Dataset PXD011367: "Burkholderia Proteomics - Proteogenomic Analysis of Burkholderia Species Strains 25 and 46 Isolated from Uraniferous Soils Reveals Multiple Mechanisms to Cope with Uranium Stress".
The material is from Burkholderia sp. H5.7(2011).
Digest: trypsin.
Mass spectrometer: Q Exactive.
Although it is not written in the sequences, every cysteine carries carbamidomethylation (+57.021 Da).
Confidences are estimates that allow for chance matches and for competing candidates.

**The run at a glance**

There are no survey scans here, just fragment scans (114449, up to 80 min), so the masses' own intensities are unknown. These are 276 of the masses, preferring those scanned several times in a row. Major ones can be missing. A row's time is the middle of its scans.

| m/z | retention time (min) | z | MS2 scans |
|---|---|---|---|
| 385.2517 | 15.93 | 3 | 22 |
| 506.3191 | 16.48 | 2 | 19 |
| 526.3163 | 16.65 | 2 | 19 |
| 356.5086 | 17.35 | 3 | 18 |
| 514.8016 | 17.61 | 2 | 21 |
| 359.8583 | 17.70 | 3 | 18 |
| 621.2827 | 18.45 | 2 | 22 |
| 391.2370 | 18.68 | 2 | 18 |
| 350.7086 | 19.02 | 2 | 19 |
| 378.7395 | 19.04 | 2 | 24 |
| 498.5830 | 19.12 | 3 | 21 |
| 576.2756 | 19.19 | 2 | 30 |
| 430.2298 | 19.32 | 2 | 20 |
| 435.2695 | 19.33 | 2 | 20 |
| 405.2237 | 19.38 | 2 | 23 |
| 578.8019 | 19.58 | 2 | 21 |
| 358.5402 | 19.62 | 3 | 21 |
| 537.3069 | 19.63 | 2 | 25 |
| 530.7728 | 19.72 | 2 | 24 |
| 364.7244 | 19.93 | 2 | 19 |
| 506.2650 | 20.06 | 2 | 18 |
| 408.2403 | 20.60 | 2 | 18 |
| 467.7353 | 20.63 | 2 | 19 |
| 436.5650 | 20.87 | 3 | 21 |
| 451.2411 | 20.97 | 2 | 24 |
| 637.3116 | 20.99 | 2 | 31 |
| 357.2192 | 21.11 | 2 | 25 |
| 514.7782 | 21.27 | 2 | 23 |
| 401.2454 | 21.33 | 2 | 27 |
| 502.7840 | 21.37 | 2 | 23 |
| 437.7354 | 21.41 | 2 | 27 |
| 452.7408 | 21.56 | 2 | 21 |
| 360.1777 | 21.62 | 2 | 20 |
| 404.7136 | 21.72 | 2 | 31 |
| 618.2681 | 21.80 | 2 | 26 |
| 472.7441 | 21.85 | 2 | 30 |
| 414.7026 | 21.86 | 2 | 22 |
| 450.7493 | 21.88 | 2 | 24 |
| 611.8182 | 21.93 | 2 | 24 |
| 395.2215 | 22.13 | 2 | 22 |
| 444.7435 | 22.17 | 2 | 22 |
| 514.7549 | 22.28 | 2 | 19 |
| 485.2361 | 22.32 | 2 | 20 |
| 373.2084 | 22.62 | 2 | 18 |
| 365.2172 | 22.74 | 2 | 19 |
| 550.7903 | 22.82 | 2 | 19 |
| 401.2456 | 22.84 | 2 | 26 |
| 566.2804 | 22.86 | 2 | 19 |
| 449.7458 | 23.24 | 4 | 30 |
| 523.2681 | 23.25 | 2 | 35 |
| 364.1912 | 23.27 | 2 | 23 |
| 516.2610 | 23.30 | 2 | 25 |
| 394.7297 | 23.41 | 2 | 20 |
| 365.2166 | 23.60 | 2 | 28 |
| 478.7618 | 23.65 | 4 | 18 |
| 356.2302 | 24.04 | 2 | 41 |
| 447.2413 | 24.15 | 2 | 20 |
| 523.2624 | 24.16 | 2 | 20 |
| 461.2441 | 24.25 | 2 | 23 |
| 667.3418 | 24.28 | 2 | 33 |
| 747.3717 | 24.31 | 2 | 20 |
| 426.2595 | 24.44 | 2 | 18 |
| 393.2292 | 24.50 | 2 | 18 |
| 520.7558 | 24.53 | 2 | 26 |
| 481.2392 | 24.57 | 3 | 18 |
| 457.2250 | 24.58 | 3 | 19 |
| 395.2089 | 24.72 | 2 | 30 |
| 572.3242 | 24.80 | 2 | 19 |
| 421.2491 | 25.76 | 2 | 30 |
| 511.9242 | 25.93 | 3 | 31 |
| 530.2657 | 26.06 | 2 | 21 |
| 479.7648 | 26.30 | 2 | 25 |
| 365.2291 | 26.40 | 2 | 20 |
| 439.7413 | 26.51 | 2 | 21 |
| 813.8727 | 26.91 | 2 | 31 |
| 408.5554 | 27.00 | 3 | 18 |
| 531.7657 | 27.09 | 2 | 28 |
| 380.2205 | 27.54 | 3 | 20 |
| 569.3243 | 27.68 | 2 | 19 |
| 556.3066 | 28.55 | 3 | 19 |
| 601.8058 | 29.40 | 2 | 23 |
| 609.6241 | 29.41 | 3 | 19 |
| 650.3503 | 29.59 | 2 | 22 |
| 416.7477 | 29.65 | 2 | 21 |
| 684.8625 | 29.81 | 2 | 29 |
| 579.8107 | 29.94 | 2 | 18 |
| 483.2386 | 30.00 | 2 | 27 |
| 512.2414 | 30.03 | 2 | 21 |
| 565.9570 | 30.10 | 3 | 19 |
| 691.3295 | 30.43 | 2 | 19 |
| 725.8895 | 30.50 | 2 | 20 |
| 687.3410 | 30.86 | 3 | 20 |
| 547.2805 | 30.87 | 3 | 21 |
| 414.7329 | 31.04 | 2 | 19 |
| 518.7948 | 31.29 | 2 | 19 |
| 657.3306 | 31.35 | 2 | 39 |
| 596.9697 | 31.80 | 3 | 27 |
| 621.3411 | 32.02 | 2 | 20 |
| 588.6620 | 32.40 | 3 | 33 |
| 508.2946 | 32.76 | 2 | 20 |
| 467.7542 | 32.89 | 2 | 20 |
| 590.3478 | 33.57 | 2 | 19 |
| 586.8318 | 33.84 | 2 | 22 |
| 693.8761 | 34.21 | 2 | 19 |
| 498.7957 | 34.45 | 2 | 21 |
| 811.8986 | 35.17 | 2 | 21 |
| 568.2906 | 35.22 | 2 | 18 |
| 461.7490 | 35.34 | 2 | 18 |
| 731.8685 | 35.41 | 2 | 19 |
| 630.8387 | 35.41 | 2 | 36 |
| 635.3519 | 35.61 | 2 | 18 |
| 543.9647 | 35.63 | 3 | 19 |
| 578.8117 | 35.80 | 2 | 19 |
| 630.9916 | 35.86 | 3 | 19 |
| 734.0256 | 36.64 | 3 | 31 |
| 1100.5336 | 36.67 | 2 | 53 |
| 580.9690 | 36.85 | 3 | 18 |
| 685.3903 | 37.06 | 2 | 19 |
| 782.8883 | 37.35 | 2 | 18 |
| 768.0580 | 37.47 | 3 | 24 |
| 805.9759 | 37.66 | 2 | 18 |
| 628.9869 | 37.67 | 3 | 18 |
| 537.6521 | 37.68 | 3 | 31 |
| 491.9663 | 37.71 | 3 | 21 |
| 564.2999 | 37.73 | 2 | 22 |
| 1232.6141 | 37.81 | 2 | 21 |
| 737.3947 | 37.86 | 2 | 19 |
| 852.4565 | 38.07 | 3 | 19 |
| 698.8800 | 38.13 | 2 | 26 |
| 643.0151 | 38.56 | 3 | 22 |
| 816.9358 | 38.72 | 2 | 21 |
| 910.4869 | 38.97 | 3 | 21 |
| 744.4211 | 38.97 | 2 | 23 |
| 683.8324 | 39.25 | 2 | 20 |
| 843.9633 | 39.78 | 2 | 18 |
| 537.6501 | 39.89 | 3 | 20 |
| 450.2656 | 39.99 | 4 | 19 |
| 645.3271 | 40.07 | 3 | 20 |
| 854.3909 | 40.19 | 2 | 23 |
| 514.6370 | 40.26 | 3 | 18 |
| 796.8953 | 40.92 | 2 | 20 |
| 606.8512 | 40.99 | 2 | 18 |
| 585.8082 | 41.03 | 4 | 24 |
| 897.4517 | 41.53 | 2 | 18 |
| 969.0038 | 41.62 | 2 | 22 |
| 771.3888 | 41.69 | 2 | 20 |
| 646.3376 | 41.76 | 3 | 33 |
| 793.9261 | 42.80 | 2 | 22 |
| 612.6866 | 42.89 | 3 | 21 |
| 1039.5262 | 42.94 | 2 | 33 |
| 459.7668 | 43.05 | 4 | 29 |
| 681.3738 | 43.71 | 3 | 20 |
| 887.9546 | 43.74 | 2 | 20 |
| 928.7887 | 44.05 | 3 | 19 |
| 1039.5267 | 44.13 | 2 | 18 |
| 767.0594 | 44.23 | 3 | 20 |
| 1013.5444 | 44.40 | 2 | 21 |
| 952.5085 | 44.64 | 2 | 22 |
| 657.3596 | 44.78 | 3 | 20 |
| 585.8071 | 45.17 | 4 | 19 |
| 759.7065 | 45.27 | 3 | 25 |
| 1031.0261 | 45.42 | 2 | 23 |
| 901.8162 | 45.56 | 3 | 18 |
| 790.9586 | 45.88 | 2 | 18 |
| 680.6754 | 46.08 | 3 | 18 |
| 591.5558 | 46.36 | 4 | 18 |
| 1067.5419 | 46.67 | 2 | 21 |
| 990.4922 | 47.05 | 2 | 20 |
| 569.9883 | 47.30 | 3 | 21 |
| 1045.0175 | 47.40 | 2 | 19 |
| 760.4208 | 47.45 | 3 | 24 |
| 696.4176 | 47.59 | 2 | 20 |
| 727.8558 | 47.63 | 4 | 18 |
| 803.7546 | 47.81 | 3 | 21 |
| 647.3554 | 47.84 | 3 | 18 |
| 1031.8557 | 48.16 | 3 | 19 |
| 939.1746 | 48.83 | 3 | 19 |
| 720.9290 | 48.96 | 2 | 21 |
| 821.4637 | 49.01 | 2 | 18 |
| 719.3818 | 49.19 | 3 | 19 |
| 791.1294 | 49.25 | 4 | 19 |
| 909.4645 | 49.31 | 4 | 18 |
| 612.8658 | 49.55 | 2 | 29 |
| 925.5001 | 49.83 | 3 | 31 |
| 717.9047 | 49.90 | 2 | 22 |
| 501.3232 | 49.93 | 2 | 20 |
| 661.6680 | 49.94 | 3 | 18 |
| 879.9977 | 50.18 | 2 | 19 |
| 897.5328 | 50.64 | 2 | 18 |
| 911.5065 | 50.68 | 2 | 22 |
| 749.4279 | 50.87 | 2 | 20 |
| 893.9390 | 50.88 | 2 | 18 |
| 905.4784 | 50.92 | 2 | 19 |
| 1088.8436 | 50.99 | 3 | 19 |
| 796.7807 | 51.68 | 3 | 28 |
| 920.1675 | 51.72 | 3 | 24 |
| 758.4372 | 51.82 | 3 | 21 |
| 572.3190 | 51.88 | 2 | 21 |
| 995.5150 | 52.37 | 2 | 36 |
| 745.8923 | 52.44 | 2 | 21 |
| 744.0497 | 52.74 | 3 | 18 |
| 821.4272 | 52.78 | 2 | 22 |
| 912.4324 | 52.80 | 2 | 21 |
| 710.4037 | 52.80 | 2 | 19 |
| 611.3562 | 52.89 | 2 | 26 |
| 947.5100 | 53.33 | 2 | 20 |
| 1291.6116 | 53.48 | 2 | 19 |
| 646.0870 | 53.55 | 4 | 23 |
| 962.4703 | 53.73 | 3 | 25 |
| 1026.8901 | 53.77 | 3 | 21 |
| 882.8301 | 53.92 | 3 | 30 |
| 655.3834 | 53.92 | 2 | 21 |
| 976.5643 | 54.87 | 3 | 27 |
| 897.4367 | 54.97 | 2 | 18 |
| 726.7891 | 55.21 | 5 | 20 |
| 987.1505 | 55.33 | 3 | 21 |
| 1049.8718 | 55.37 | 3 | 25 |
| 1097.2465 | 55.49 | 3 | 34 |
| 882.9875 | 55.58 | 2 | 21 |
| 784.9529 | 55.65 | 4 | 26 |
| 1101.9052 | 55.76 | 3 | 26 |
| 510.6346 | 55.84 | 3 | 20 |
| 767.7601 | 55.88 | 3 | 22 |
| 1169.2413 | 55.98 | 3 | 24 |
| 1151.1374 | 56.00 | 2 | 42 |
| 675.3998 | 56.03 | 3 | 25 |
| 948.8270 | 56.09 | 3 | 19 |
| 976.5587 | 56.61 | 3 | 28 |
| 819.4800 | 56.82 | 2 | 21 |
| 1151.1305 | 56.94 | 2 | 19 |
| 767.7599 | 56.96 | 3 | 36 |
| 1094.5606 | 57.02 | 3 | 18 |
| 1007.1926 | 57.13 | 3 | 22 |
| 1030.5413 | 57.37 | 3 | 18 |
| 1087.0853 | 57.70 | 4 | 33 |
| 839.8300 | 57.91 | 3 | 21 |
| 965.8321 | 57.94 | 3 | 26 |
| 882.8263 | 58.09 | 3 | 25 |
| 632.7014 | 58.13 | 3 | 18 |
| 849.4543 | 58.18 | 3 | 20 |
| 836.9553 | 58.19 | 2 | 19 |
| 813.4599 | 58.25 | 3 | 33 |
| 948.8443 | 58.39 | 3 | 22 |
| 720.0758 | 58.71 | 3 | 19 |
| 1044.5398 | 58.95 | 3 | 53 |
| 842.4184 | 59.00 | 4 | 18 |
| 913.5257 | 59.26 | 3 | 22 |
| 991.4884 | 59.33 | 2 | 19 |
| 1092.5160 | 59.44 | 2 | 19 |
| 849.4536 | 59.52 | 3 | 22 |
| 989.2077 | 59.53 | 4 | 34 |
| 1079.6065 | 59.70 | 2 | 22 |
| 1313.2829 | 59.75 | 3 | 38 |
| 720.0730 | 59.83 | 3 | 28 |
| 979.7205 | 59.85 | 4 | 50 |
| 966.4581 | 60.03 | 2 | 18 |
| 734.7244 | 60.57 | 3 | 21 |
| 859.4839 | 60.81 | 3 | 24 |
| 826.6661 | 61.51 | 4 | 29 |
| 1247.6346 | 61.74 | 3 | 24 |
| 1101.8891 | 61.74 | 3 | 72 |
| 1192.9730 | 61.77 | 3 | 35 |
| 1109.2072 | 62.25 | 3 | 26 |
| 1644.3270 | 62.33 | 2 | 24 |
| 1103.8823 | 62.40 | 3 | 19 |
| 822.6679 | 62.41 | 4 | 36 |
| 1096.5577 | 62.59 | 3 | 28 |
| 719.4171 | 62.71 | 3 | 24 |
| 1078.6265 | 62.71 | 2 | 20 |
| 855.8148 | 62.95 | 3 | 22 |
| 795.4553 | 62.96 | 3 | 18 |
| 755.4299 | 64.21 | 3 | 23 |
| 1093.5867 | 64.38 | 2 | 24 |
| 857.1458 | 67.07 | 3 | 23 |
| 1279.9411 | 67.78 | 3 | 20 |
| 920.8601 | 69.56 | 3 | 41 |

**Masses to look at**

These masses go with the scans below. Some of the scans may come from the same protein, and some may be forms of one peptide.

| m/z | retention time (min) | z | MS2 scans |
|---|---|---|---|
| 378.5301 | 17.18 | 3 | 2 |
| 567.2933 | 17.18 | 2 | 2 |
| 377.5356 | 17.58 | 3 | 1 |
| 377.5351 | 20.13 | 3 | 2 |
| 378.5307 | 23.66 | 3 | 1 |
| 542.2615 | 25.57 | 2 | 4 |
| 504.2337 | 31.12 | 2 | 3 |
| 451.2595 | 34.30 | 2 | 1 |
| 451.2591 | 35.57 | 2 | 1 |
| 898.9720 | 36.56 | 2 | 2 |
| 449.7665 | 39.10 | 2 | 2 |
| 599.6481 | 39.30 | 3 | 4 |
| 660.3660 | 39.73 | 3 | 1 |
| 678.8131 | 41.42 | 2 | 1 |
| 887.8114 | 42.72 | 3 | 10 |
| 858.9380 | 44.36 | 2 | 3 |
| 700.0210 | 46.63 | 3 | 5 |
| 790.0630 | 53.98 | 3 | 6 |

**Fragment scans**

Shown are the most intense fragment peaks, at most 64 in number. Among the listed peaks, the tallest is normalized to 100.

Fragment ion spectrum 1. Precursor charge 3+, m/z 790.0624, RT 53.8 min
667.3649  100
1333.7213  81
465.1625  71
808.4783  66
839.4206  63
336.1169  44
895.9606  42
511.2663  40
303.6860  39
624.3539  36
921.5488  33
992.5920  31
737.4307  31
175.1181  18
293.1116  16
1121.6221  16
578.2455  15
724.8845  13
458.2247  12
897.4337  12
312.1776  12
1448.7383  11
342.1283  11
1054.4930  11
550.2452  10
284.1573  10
Ions assigned: no assignments
Matches: unknown

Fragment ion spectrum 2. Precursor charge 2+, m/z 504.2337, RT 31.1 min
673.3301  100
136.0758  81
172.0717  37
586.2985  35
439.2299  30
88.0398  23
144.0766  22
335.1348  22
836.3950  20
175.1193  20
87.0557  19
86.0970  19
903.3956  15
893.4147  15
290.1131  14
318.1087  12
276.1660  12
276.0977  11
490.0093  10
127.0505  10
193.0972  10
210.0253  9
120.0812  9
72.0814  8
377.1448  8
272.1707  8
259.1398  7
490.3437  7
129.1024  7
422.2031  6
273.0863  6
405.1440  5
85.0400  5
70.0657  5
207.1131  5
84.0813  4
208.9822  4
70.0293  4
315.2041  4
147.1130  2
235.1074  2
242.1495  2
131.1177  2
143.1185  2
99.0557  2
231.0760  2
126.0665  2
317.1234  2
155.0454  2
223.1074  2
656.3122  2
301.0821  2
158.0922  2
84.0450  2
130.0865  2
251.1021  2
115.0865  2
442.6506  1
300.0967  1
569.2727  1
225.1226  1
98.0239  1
Ions assigned: 175.1193 y(1) +R; 276.1660 y(2) +T; 439.2299 y(3) +Y; 586.2985 y(4) +F; 673.3301 y(5) +S; 836.3950 y(6) +Y; 893.4147 y(7) +G; 172.0717 b(2) +NG; 335.1348 b(3) +Y; 158.0922 y(1)-NH3; 259.1398 y(2)-NH3; 422.2031 y(3)-NH3; 569.2727 y(4)-NH3; 155.0454 b(2)-NH3; 317.1234 b(3)-H2O; 318.1087 b(3)-NH3; 405.1440 b(4)-NH3; 87.0557 a(1); 144.0766 a(2); 207.1131 internal-SF-CO; 223.1074 internal-YS-CO; 235.1074 internal-SF; 251.1021 internal-YS; 120.0812 immonium F; 136.0758 immonium Y
Matches:
1. NGYSFYTR, 0.99

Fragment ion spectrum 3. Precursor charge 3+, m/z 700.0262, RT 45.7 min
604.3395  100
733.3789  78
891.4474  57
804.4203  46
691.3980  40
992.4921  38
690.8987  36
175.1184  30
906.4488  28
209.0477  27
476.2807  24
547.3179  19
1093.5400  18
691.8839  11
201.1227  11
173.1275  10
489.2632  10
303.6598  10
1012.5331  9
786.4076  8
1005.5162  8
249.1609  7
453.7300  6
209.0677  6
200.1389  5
Ions assigned: 175.1184 y(1) +R; 476.2807 y(4) +SLT; 547.3179 y(5) +A; 604.3395 y(6) +G; 733.3789 y(7) +E; 804.4203 y(8) +A; 891.4474 y(9) +S; 992.4921 y(10) +T; 1093.5400 y(11) +T; 906.4488 b(8); 453.7300 b(8)++; 1005.5162 b(9) +V; 786.4076 y(8)-H2O; 201.1227 a(2)
Matches:
1. IDKSFLSDVTTSAEGASLTR, 0.99

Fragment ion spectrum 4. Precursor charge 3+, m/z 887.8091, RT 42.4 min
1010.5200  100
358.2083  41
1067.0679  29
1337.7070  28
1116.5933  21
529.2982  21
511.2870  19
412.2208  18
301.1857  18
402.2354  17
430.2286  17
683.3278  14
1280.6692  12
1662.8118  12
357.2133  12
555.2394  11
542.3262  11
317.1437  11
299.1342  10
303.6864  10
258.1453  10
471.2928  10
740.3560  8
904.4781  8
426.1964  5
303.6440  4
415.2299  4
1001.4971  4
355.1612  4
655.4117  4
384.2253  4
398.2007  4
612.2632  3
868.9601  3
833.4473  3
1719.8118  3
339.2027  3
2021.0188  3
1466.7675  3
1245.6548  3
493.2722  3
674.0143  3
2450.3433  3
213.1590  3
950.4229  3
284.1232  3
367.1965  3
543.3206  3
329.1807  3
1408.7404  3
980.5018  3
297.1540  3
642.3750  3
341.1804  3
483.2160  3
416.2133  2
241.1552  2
Ions assigned: no assignments
Matches: unknown

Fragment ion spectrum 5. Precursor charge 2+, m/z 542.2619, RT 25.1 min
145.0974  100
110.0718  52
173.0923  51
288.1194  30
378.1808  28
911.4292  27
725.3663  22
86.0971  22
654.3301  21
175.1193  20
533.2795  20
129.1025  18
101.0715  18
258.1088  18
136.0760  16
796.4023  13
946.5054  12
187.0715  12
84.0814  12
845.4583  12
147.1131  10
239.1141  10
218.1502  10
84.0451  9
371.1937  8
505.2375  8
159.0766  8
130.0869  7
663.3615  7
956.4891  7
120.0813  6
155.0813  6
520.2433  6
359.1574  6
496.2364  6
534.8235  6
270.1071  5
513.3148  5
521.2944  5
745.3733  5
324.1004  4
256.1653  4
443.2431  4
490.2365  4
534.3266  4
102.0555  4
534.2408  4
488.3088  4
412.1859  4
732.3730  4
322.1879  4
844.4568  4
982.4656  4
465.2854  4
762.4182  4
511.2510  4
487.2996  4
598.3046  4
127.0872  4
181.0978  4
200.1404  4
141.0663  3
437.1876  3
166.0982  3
Ions assigned: 147.1131 y(1) +K; 218.1502 y(2) +A; 378.1808 y(3) +C; 654.3301 y(5) +LY; 725.3663 y(6) +A; 796.4023 y(7) +A; 911.4292 y(8) +D; 982.4656 y(9) +A; 173.0923 b(2) +TA; 288.1194 b(3) +D; 359.1574 b(4) +A; 129.1025 y(1)-H2O; 130.0869 y(1)-NH3; 200.1404 y(2)-H2O; 155.0813 b(2)-H2O; 270.1071 b(3)-H2O; 412.1859 b(5)-H2O; 145.0974 a(2); 159.0766 internal-AD-CO; 187.0715 internal-AD; 256.1653 internal-AAL; 258.1088 internal-ADA; 324.1004 internal-YC; 371.1937 internal-DAAL; 437.1876 internal-LYC; 84.0814 immonium K-NH3; 86.0971 immonium L/I; 136.0760 immonium Y
Matches:
1. TADAALYCAK, 0.99

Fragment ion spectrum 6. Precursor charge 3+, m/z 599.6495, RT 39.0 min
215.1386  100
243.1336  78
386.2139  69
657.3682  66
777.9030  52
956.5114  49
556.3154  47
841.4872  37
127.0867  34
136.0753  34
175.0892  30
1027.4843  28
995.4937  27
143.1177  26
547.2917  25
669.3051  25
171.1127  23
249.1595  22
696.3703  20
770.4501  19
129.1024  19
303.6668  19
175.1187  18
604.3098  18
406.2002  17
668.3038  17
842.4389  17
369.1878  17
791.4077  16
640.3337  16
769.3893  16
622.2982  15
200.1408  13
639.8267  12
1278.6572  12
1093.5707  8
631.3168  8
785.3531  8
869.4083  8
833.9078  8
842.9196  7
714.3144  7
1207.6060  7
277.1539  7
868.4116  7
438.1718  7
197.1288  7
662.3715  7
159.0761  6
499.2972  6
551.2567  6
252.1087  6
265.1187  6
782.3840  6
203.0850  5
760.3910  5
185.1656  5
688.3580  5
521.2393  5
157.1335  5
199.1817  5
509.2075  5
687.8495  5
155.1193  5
Ions assigned: 175.1187 y(1) +R; 386.2139 y(3) +PN; 499.2972 y(4) +L; 556.3154 y(5) +G; 657.3682 y(6) +T; 770.4501 y(7) +L; 841.4872 y(8) +A; 956.5114 y(9) +D; 1093.5707 y(10) +H; 547.2917 y(10)++; 1207.6060 y(11) +N; 604.3098 y(11)++; 1278.6572 y(12) +A; 639.8267 y(12)++; 696.3703 y(13)++ +L; 777.9030 y(14)++ +Y; 243.1336 b(2) +IE; 406.2002 b(3) +Y; 1027.4843 b(9); 369.1878 y(3)-NH3; 640.3337 y(6)-NH3; 631.3168 y(12)-NH3++; 687.8495 y(13)-NH3++; 769.3893 y(14)-NH3++; 833.9078 y(15)-NH3++; 215.1386 a(2); 143.1177 internal-GL-CO; 159.0761 internal-TG; 171.1127 internal-GL; 249.1595 internal-YL-CO; 252.1087 internal-NH; 277.1539 internal-YL; 438.1718 internal-ANHD; 136.0753 immonium Y
Matches:
1. IEYLANHDALTGLPNR, 0.99

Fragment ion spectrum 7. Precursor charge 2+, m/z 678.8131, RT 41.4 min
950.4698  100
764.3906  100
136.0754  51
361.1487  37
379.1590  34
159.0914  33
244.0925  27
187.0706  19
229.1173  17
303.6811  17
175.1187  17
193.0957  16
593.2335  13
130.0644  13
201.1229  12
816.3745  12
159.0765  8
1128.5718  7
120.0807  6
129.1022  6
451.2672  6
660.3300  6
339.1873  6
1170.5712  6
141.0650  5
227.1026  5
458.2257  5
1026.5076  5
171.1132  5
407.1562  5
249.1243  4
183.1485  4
Ions assigned: 175.1187 y(1) +R; 451.2672 y(3) +LY; 339.1873 y(5)++ +PE; 764.3906 y(6) +S; 950.4698 y(7) +W; 1170.5712 y(9) +GY; 187.0706 b(2) +AD; 244.0925 b(3) +G; 407.1562 b(4) +Y; 593.2335 b(5) +W; 660.3300 y(5)-NH3; 159.0765 a(2); 379.1590 a(4); 227.1026 internal-PE; 136.0754 immonium Y; 159.0914 immonium W
Matches:
1. ADGYWSPELYR, 0.99

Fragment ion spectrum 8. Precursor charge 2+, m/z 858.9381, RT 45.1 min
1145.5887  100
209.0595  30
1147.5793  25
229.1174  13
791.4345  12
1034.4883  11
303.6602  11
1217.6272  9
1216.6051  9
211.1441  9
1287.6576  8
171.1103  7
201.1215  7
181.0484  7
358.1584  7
Ions assigned: 791.4345 y(7); 1145.5887 y(10) +PQE; 1287.6576 y(12) +AA; 229.1174 b(2) +VE; 358.1584 b(3) +E; 201.1215 a(2); 171.1103 internal-GI
Matches:
1. VEEAAAPQEGIDAFLR via the M+1 peak, 0.90

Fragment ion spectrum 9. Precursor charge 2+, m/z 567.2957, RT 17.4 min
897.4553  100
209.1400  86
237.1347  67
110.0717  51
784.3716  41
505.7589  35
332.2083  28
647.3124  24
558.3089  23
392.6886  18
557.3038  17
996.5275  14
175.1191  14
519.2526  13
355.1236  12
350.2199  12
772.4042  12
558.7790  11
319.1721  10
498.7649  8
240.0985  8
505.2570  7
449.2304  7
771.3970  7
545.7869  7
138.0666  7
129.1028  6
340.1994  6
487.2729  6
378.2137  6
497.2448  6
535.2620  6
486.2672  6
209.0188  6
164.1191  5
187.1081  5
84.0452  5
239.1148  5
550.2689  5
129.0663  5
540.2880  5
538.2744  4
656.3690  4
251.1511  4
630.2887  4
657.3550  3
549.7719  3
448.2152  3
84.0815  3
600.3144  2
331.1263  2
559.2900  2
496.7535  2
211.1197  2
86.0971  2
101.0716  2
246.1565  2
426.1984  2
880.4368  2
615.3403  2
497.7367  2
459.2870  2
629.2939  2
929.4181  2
Ions assigned: 175.1191 y(1) +R; 319.1721 y(3) +SG; 448.2152 y(4) +E; 519.2526 y(5) +A; 647.3124 y(6) +Q; 784.3716 y(7) +H; 392.6886 y(7)++; 897.4553 y(8) +L; 449.2304 y(8)++; 996.5275 y(9) +V; 498.7649 y(9)++; 237.1347 b(2) +HV; 350.2199 b(3) +L; 487.2729 b(4) +H; 615.3403 b(5) +Q; 630.2887 y(6)-NH3; 332.2083 b(3)-H2O; 209.1400 a(2); 558.7790 p-NH3++; 251.1511 internal-LH; 84.0452 immonium E-H2O; 86.0971 immonium L/I; 101.0716 immonium Q; 110.0717 immonium H
Matches:
1. HVLHQAESGR, 0.99

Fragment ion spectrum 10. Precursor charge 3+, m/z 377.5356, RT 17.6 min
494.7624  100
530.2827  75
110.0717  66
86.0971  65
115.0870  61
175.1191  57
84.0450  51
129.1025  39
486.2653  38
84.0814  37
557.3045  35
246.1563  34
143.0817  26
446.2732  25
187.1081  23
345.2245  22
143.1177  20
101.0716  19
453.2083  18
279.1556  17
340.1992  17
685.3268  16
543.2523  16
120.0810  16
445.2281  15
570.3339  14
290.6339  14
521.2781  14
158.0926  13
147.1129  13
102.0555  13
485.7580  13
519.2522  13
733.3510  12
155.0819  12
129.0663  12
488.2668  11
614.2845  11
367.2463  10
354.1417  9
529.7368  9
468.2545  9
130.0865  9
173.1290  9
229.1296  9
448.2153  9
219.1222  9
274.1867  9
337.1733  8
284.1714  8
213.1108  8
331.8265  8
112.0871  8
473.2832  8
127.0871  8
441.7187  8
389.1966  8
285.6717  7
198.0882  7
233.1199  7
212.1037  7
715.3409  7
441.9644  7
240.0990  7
Ions assigned: 175.1191 y(1) +R; 246.1563 y(2) +A; 345.2245 y(3) +V; 446.2732 y(4) +T; 733.3510 y(7) +DGD; 445.2281 y(8)++ +R; 494.7624 y(9)++ +V; 530.2827 y(10)++ +A; 143.0817 b(2) +AA; 685.3268 b(7); 158.0926 y(1)-NH3; 229.1296 y(2)-NH3; 715.3409 y(7)-H2O; 485.7580 y(9)-H2O++; 521.2781 y(10)-H2O++; 115.0870 a(2); 112.0871 immonium R-NH3
Matches:
1. AAVRDGDTVAR, 0.99

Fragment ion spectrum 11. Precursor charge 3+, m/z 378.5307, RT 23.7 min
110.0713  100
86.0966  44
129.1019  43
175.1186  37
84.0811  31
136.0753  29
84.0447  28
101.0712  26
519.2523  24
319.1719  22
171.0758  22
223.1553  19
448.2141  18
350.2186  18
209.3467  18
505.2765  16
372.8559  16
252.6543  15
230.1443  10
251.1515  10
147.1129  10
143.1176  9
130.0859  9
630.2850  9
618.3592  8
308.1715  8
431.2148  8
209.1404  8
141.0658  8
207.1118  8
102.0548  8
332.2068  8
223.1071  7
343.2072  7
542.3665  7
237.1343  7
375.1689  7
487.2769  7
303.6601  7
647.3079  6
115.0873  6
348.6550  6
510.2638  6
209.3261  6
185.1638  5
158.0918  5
Same neutral mass as scan 9, at another charge, but 6 min later. Recurring here: that scan's b(2), b(3), b(4), y(1), y(3), y(4), y(5) and y(6).
Ions assigned: 175.1186 y(1) +R; 319.1719 y(3) +SG; 448.2141 y(4) +E; 519.2523 y(5) +A; 647.3079 y(6) +Q; 237.1343 b(2) +HV; 350.2186 b(3) +L; 487.2769 b(4) +H; 308.1715 b(5)++ +Q; 158.0918 y(1)-NH3; 630.2850 y(6)-NH3; 332.2068 b(3)-H2O; 209.1404 a(2); 372.8559 p-NH3+++; 223.1553 internal-LH-CO; 251.1515 internal-LH; 84.0447 immonium E-H2O; 86.0966 immonium L/I; 101.0712 immonium Q; 102.0548 immonium E; 110.0713 immonium H
Matches:
1. HVLHQAESGR, 0.99

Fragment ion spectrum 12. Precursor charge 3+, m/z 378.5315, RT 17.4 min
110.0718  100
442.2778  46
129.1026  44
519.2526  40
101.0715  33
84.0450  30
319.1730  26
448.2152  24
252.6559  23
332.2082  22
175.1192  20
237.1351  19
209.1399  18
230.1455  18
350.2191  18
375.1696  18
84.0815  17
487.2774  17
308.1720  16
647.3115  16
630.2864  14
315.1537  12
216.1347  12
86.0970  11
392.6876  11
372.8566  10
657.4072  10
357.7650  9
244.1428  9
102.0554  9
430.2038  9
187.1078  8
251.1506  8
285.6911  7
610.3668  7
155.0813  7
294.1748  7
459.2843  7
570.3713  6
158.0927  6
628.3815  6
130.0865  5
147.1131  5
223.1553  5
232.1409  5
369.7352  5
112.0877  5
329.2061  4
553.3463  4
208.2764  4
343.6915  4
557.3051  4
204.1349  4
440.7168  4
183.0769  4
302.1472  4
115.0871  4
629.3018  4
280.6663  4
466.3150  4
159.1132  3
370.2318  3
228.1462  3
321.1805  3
Same precursor as scan 11, but 6 min earlier. Recurring here: that scan's b(3), b(4), b(5)++, y(1), y(3), y(4), y(5) and y(6).
Ions assigned: 175.1192 y(1) +R; 232.1409 y(2) +G; 319.1730 y(3) +S; 448.2152 y(4) +E; 519.2526 y(5) +A; 647.3115 y(6) +Q; 392.6876 y(7)++ +H; 237.1351 b(2) +HV; 350.2191 b(3) +L; 487.2774 b(4) +H; 244.1428 b(4)++; 308.1720 b(5)++ +Q; 343.6915 b(6)++ +A; 158.0927 y(1)-NH3; 302.1472 y(3)-NH3; 430.2038 y(4)-H2O; 629.3018 y(6)-H2O; 630.2864 y(6)-NH3; 315.1537 y(6)-H2O++; 440.7168 y(8)-NH3++; 332.2082 b(3)-H2O; 209.1399 a(2); 459.2843 a(4); 372.8566 p-NH3+++; 223.1553 internal-LH-CO; 251.1506 internal-LH; 84.0450 immonium E-H2O; 86.0970 immonium L/I; 101.0715 immonium Q; 102.0554 immonium E; 110.0718 immonium H; 112.0877 immonium R-NH3
Matches:
1. HVLHQAESGR, 0.99

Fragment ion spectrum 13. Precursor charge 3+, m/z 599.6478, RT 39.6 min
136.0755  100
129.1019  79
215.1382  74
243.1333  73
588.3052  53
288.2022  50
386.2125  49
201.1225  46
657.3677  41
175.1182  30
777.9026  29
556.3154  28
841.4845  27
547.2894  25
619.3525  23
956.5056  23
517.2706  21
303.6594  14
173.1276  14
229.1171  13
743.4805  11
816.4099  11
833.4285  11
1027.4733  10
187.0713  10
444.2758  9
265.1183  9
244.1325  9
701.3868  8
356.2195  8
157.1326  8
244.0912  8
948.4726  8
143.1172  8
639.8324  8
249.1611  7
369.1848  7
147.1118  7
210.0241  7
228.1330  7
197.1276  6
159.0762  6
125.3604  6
The same precursor as scan 6. Shared peaks include scan 6's y(3), y(5), y(6), y(8), y(9), y(10)++, y(12)++ and y(14)++.
Ions assigned: 175.1182 y(1) +R; 386.2125 y(3) +PN; 556.3154 y(5) +GL; 657.3677 y(6) +T; 841.4845 y(8) +AL; 956.5056 y(9) +D; 547.2894 y(10)++ +H; 639.8324 y(12)++ +AN; 777.9026 y(14)++ +YL; 243.1333 b(2) +IE; 1027.4733 b(9); 369.1848 y(3)-NH3; 215.1382 a(2); 159.0762 internal-TG; 187.0713 internal-DA; 136.0755 immonium Y
Matches:
1. IEYLANHDALTGLPNR, 0.99

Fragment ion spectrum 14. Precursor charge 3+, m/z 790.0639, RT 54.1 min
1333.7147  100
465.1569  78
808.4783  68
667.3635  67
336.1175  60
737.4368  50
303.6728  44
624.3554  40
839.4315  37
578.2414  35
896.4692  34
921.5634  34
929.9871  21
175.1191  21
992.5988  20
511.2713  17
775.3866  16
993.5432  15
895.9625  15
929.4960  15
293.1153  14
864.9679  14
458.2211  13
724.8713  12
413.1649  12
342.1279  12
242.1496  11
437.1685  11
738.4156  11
Ions assigned: no assignments
Matches: no peptide assigned

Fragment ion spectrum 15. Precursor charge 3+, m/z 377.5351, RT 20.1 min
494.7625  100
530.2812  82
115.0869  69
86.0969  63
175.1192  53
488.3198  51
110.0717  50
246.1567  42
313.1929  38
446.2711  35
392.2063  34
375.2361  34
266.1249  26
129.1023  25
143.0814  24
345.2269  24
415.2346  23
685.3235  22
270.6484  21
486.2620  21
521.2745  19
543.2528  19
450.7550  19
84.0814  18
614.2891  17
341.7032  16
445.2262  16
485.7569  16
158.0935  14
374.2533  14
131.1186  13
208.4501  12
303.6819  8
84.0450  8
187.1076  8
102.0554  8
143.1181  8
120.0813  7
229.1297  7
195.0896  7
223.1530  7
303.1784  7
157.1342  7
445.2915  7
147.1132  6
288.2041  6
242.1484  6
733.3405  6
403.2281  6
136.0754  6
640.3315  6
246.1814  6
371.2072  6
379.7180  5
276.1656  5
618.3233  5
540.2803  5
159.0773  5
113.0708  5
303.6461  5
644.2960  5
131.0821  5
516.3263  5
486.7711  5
The same precursor as scan 10, but 3 min later. Recurring here: scan 10's y(1), y(2), y(3), y(4), y(7), y(8)++, y(9)++ and y(10)++.
Ions assigned: 175.1192 y(1) +R; 246.1567 y(2) +A; 345.2269 y(3) +V; 446.2711 y(4) +T; 618.3233 y(6) +GD; 733.3405 y(7) +D; 445.2262 y(8)++ +R; 494.7625 y(9)++ +V; 530.2812 y(10)++ +A; 143.0814 b(2) +AA; 242.1484 b(3) +V; 685.3235 b(7); 158.0935 y(1)-NH3; 229.1297 y(2)-NH3; 485.7569 y(9)-H2O++; 521.2745 y(10)-H2O++; 115.0869 a(2)
Matches:
1. AAVRDGDTVAR, 0.99

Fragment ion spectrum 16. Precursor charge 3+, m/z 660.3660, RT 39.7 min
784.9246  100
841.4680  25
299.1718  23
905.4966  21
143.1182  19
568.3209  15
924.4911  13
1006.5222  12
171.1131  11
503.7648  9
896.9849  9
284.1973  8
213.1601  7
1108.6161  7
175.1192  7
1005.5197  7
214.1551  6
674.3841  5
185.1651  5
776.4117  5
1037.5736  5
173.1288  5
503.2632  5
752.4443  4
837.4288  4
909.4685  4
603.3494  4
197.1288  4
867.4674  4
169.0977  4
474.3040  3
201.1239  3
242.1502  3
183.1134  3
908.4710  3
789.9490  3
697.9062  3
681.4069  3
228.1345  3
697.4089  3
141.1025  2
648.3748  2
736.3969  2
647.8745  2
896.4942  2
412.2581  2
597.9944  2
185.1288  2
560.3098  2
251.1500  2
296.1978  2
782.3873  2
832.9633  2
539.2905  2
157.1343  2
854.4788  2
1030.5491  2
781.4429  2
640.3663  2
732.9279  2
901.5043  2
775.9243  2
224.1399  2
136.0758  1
Ions assigned: no assignments
Matches: unknown
Part of the spectrum fits: VLALGDALPAPQR, charge 2, m/z 660.89; its peaks: 175.1192 y(1); 213.1601 b(2); 284.1973 b(3); 568.3209 y(5); 640.3663 b(7); 681.4069 y(6); 752.4443 y(7); 867.4674 y(8); 924.4911 y(9); 1037.5736 y(10); 1108.6161 y(11)

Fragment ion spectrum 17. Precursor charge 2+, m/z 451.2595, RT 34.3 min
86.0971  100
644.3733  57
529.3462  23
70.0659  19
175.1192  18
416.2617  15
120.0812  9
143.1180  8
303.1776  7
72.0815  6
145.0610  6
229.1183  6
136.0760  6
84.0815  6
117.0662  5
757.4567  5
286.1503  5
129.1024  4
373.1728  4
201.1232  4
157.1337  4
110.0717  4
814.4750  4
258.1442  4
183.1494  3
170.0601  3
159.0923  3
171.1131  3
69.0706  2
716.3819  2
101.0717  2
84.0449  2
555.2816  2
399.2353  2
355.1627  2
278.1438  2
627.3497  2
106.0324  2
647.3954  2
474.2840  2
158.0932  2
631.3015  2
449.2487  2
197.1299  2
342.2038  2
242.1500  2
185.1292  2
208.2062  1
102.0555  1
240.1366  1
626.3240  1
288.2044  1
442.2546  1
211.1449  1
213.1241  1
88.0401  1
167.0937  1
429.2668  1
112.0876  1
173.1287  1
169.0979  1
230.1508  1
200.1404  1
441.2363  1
Ions assigned: 175.1192 y(1) +R; 303.1776 y(2) +Q; 416.2617 y(3) +L; 529.3462 y(4) +L; 644.3733 y(5) +D; 757.4567 y(6) +I; 814.4750 y(7) +G; 145.0610 b(2) +SG; 258.1442 b(3) +I; 373.1728 b(4) +D; 158.0932 y(1)-NH3; 286.1503 y(2)-NH3; 399.2353 y(3)-NH3; 627.3497 y(5)-NH3; 240.1366 b(3)-H2O; 355.1627 b(4)-H2O; 117.0662 a(2); 230.1508 a(3); 442.2546 p-H2O++; 143.1180 internal-GI-CO; 171.1131 internal-GI; 201.1232 internal-ID-CO; 229.1183 internal-ID; 242.1500 internal-LQ; 342.2038 internal-IDL; 84.0449 immonium Q-NH3; 86.0971 immonium L/I; 88.0401 immonium D; 101.0717 immonium Q; 112.0876 immonium R-NH3
Matches:
1. SGIDLLQR, 0.99

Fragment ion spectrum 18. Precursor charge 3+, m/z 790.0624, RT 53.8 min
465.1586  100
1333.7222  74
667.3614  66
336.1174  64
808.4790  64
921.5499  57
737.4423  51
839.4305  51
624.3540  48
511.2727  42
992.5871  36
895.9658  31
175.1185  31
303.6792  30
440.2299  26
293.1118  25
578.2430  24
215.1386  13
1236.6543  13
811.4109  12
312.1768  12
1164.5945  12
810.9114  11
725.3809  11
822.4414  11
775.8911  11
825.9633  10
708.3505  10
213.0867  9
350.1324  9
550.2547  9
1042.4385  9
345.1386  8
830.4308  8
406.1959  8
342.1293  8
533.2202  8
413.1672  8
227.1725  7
Ions assigned: no assignments
Matches: unknown

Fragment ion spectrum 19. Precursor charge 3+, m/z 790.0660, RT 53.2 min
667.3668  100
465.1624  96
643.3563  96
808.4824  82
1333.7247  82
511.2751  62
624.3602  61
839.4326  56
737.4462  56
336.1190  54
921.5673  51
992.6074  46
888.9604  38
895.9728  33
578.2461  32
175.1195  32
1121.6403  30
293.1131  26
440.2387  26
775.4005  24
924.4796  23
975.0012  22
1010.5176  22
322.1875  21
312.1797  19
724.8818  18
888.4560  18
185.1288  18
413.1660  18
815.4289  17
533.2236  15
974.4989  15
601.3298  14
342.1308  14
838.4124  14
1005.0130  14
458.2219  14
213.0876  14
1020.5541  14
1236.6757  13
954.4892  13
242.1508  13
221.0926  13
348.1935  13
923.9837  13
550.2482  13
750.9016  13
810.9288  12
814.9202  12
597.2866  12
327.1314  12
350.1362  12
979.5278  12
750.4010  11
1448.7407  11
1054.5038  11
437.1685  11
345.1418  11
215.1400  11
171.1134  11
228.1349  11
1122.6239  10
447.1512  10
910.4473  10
Ions assigned: no assignments
Matches: none found

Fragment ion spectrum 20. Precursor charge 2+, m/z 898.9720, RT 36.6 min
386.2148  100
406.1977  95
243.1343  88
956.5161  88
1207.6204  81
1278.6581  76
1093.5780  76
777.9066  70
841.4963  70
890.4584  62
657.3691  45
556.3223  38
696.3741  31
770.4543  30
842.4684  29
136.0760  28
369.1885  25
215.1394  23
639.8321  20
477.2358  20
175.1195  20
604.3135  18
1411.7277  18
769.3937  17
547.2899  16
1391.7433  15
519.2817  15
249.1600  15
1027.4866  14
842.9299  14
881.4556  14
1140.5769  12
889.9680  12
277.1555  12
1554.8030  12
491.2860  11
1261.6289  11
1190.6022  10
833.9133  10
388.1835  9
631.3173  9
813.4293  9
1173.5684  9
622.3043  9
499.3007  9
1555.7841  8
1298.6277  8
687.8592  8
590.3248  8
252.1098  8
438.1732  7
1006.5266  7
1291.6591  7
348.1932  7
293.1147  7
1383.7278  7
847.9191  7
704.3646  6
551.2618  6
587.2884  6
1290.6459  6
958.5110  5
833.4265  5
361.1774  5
The same neutral mass as scan 6, in a different charge state, but 2 min earlier. The peaks in common include scan 6's y(10), y(10)++, y(11), y(11)++, y(12), y(12)++, y(13)++ and y(14)++.
Ions assigned: 175.1195 y(1) +R; 386.2148 y(3) +PN; 499.3007 y(4) +L; 556.3223 y(5) +G; 657.3691 y(6) +T; 770.4543 y(7) +L; 841.4963 y(8) +A; 956.5161 y(9) +D; 1093.5780 y(10) +H; 547.2899 y(10)++; 1207.6204 y(11) +N; 604.3135 y(11)++; 1278.6581 y(12) +A; 639.8321 y(12)++; 1391.7433 y(13) +L; 696.3741 y(13)++; 1554.8030 y(14) +Y; 777.9066 y(14)++; 243.1343 b(2) +IE; 406.1977 b(3) +Y; 519.2817 b(4) +L; 590.3248 b(5) +A; 704.3646 b(6) +N; 1027.4866 b(9) +HDA; 1140.5769 b(10) +L; 1411.7277 b(13) +TGL; 369.1885 y(3)-NH3; 1190.6022 y(11)-NH3; 1261.6289 y(12)-NH3; 631.3173 y(12)-NH3++; 687.8592 y(13)-NH3++; 769.3937 y(14)-NH3++; 833.4265 y(15)-H2O++; 833.9133 y(15)-NH3++; 388.1835 b(3)-H2O; 215.1394 a(2); 491.2860 a(4); 1383.7278 a(13); 889.9680 p-H2O++; 890.4584 p-NH3++; 249.1600 internal-YL-CO; 252.1098 internal-NH; 277.1555 internal-YL; 293.1147 internal-EY; 348.1932 internal-YLA; 438.1732 internal-ANHD; 477.2358 internal-EYLA; 136.0760 immonium Y
Matches:
1. IEYLANHDALTGLPNR, 0.99

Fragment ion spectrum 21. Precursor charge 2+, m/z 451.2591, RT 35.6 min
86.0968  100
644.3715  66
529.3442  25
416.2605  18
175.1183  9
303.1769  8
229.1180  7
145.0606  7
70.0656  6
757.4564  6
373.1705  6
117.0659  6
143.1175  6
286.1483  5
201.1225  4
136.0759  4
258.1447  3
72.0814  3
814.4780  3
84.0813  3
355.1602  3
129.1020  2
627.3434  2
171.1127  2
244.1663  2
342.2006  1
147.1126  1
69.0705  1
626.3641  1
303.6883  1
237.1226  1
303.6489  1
The same precursor as scan 17. Shared peaks include that scan's b(4), y(1), y(2), y(3), y(4), y(5), y(6) and y(7).
Ions assigned: 175.1183 y(1) +R; 303.1769 y(2) +Q; 416.2605 y(3) +L; 529.3442 y(4) +L; 644.3715 y(5) +D; 757.4564 y(6) +I; 814.4780 y(7) +G; 145.0606 b(2) +SG; 258.1447 b(3) +I; 373.1705 b(4) +D; 286.1483 y(2)-NH3; 626.3641 y(5)-H2O; 627.3434 y(5)-NH3; 355.1602 b(4)-H2O; 117.0659 a(2); 143.1175 internal-GI-CO; 171.1127 internal-GI; 201.1225 internal-ID-CO; 229.1180 internal-ID; 342.2006 internal-IDL; 86.0968 immonium L/I
Matches:
1. SGIDLLQR, 0.99

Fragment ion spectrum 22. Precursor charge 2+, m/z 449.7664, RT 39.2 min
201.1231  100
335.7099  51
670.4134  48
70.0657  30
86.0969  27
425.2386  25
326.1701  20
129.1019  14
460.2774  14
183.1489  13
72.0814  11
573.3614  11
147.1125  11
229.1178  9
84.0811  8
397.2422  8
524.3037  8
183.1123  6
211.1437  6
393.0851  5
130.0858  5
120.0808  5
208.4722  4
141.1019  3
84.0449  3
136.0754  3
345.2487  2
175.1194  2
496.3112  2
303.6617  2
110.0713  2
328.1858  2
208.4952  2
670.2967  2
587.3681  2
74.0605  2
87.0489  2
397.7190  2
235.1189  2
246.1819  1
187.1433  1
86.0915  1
Ions assigned: 147.1125 y(1) +K; 246.1819 y(2) +V; 345.2487 y(3) +V; 460.2774 y(4) +D; 573.3614 y(5) +I; 670.4134 y(6) +P; 335.7099 y(6)++; 229.1178 b(2) +DL; 326.1701 b(3) +P; 129.1019 y(1)-H2O; 130.0858 y(1)-NH3; 201.1231 a(2); 183.1489 internal-LP-CO; 211.1437 internal-LP; 328.1858 internal-IDV; 425.2386 internal-PIDV; 524.3037 internal-PIDVV; 70.0657 immonium P; 72.0814 immonium V; 84.0811 immonium K-NH3; 86.0969 immonium L/I
Matches:
1. DLPIDVVK, 0.99

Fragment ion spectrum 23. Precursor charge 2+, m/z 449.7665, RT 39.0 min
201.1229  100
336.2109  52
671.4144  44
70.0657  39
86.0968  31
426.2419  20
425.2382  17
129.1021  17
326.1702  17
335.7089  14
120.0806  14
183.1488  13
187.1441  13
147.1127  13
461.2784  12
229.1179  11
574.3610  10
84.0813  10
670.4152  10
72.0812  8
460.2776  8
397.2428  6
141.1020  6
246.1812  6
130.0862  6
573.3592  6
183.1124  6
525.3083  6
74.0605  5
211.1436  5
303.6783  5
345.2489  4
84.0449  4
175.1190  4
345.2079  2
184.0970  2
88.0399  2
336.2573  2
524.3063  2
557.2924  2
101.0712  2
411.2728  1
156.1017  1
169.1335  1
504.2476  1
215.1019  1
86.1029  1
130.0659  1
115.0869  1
Same precursor as scan 22 and at about the same time. Shared peaks include scan 22's b(3), y(1), y(2), y(3), y(4), y(5), y(6) and y(6)++.
Ions assigned: 147.1127 y(1) +K; 246.1812 y(2) +V; 345.2489 y(3) +V; 460.2776 y(4) +D; 573.3592 y(5) +I; 670.4152 y(6) +P; 335.7089 y(6)++; 229.1179 b(2) +DL; 326.1702 b(3) +P; 129.1021 y(1)-H2O; 130.0862 y(1)-NH3; 88.0399 a(1); 201.1229 a(2); 183.1488 internal-LP-CO; 211.1436 internal-LP; 215.1019 internal-DV; 425.2382 internal-PIDV; 524.3063 internal-PIDVV; 70.0657 immonium P; 72.0812 immonium V; 84.0813 immonium K-NH3; 86.0968 immonium L/I
Matches:
1. DLPIDVVK, 0.99

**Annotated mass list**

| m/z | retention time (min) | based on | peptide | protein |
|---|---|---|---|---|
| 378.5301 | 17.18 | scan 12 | HVLHQAESGR | Diguanylate cyclase (A0A108CP08) |
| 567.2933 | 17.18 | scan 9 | HVLHQAESGR | Diguanylate cyclase (A0A108CP08) |
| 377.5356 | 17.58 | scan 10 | AAVRDGDTVAR | Diguanylate cyclase (A0A108CP08) |
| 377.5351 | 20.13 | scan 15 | AAVRDGDTVAR | Diguanylate cyclase (A0A108CP08) |
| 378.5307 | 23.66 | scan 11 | HVLHQAESGR | Diguanylate cyclase (A0A108CP08) |
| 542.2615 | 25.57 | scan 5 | TADAALYCAK | Diguanylate cyclase (A0A108CP08) |
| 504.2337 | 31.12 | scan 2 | NGYSFYTR | a variant or close relative of Diguanylate cyclase (A0A108CP08) |
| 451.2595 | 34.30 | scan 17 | SGIDLLQR | Diguanylate cyclase (A0A108CP08) |
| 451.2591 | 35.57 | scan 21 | SGIDLLQR | Diguanylate cyclase (A0A108CP08) |
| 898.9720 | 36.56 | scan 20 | IEYLANHDALTGLPNR | Diguanylate cyclase (A0A108CP08) |
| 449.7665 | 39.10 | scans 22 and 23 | DLPIDVVK | Diguanylate cyclase (A0A108CP08) |
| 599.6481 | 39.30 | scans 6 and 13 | IEYLANHDALTGLPNR | Diguanylate cyclase (A0A108CP08) |
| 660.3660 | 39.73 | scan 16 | unknown | - |
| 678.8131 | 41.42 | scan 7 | ADGYWSPELYR | a variant or close relative of Diguanylate cyclase (A0A108CP08) |
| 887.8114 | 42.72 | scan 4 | unknown | - |
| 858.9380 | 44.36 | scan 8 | VEEAAAPQEGIDAFLR via the M+1 peak | Diguanylate cyclase (A0A108CP08) |
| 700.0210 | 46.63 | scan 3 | IDKSFLSDVTTSAEGASLTR | Diguanylate cyclase (A0A108CP08) |
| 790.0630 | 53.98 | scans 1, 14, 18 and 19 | unknown | - |

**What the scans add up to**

- Scans 2, 3, 5, 6, 7, 8, 9, 10, 11, 12, 13, 15, 17, 20, 21, 22 and 23: 10 peptides of Diguanylate cyclase (WM16_10040, A0A108CP08, Burkholderia ubonensis) or of its close relatives.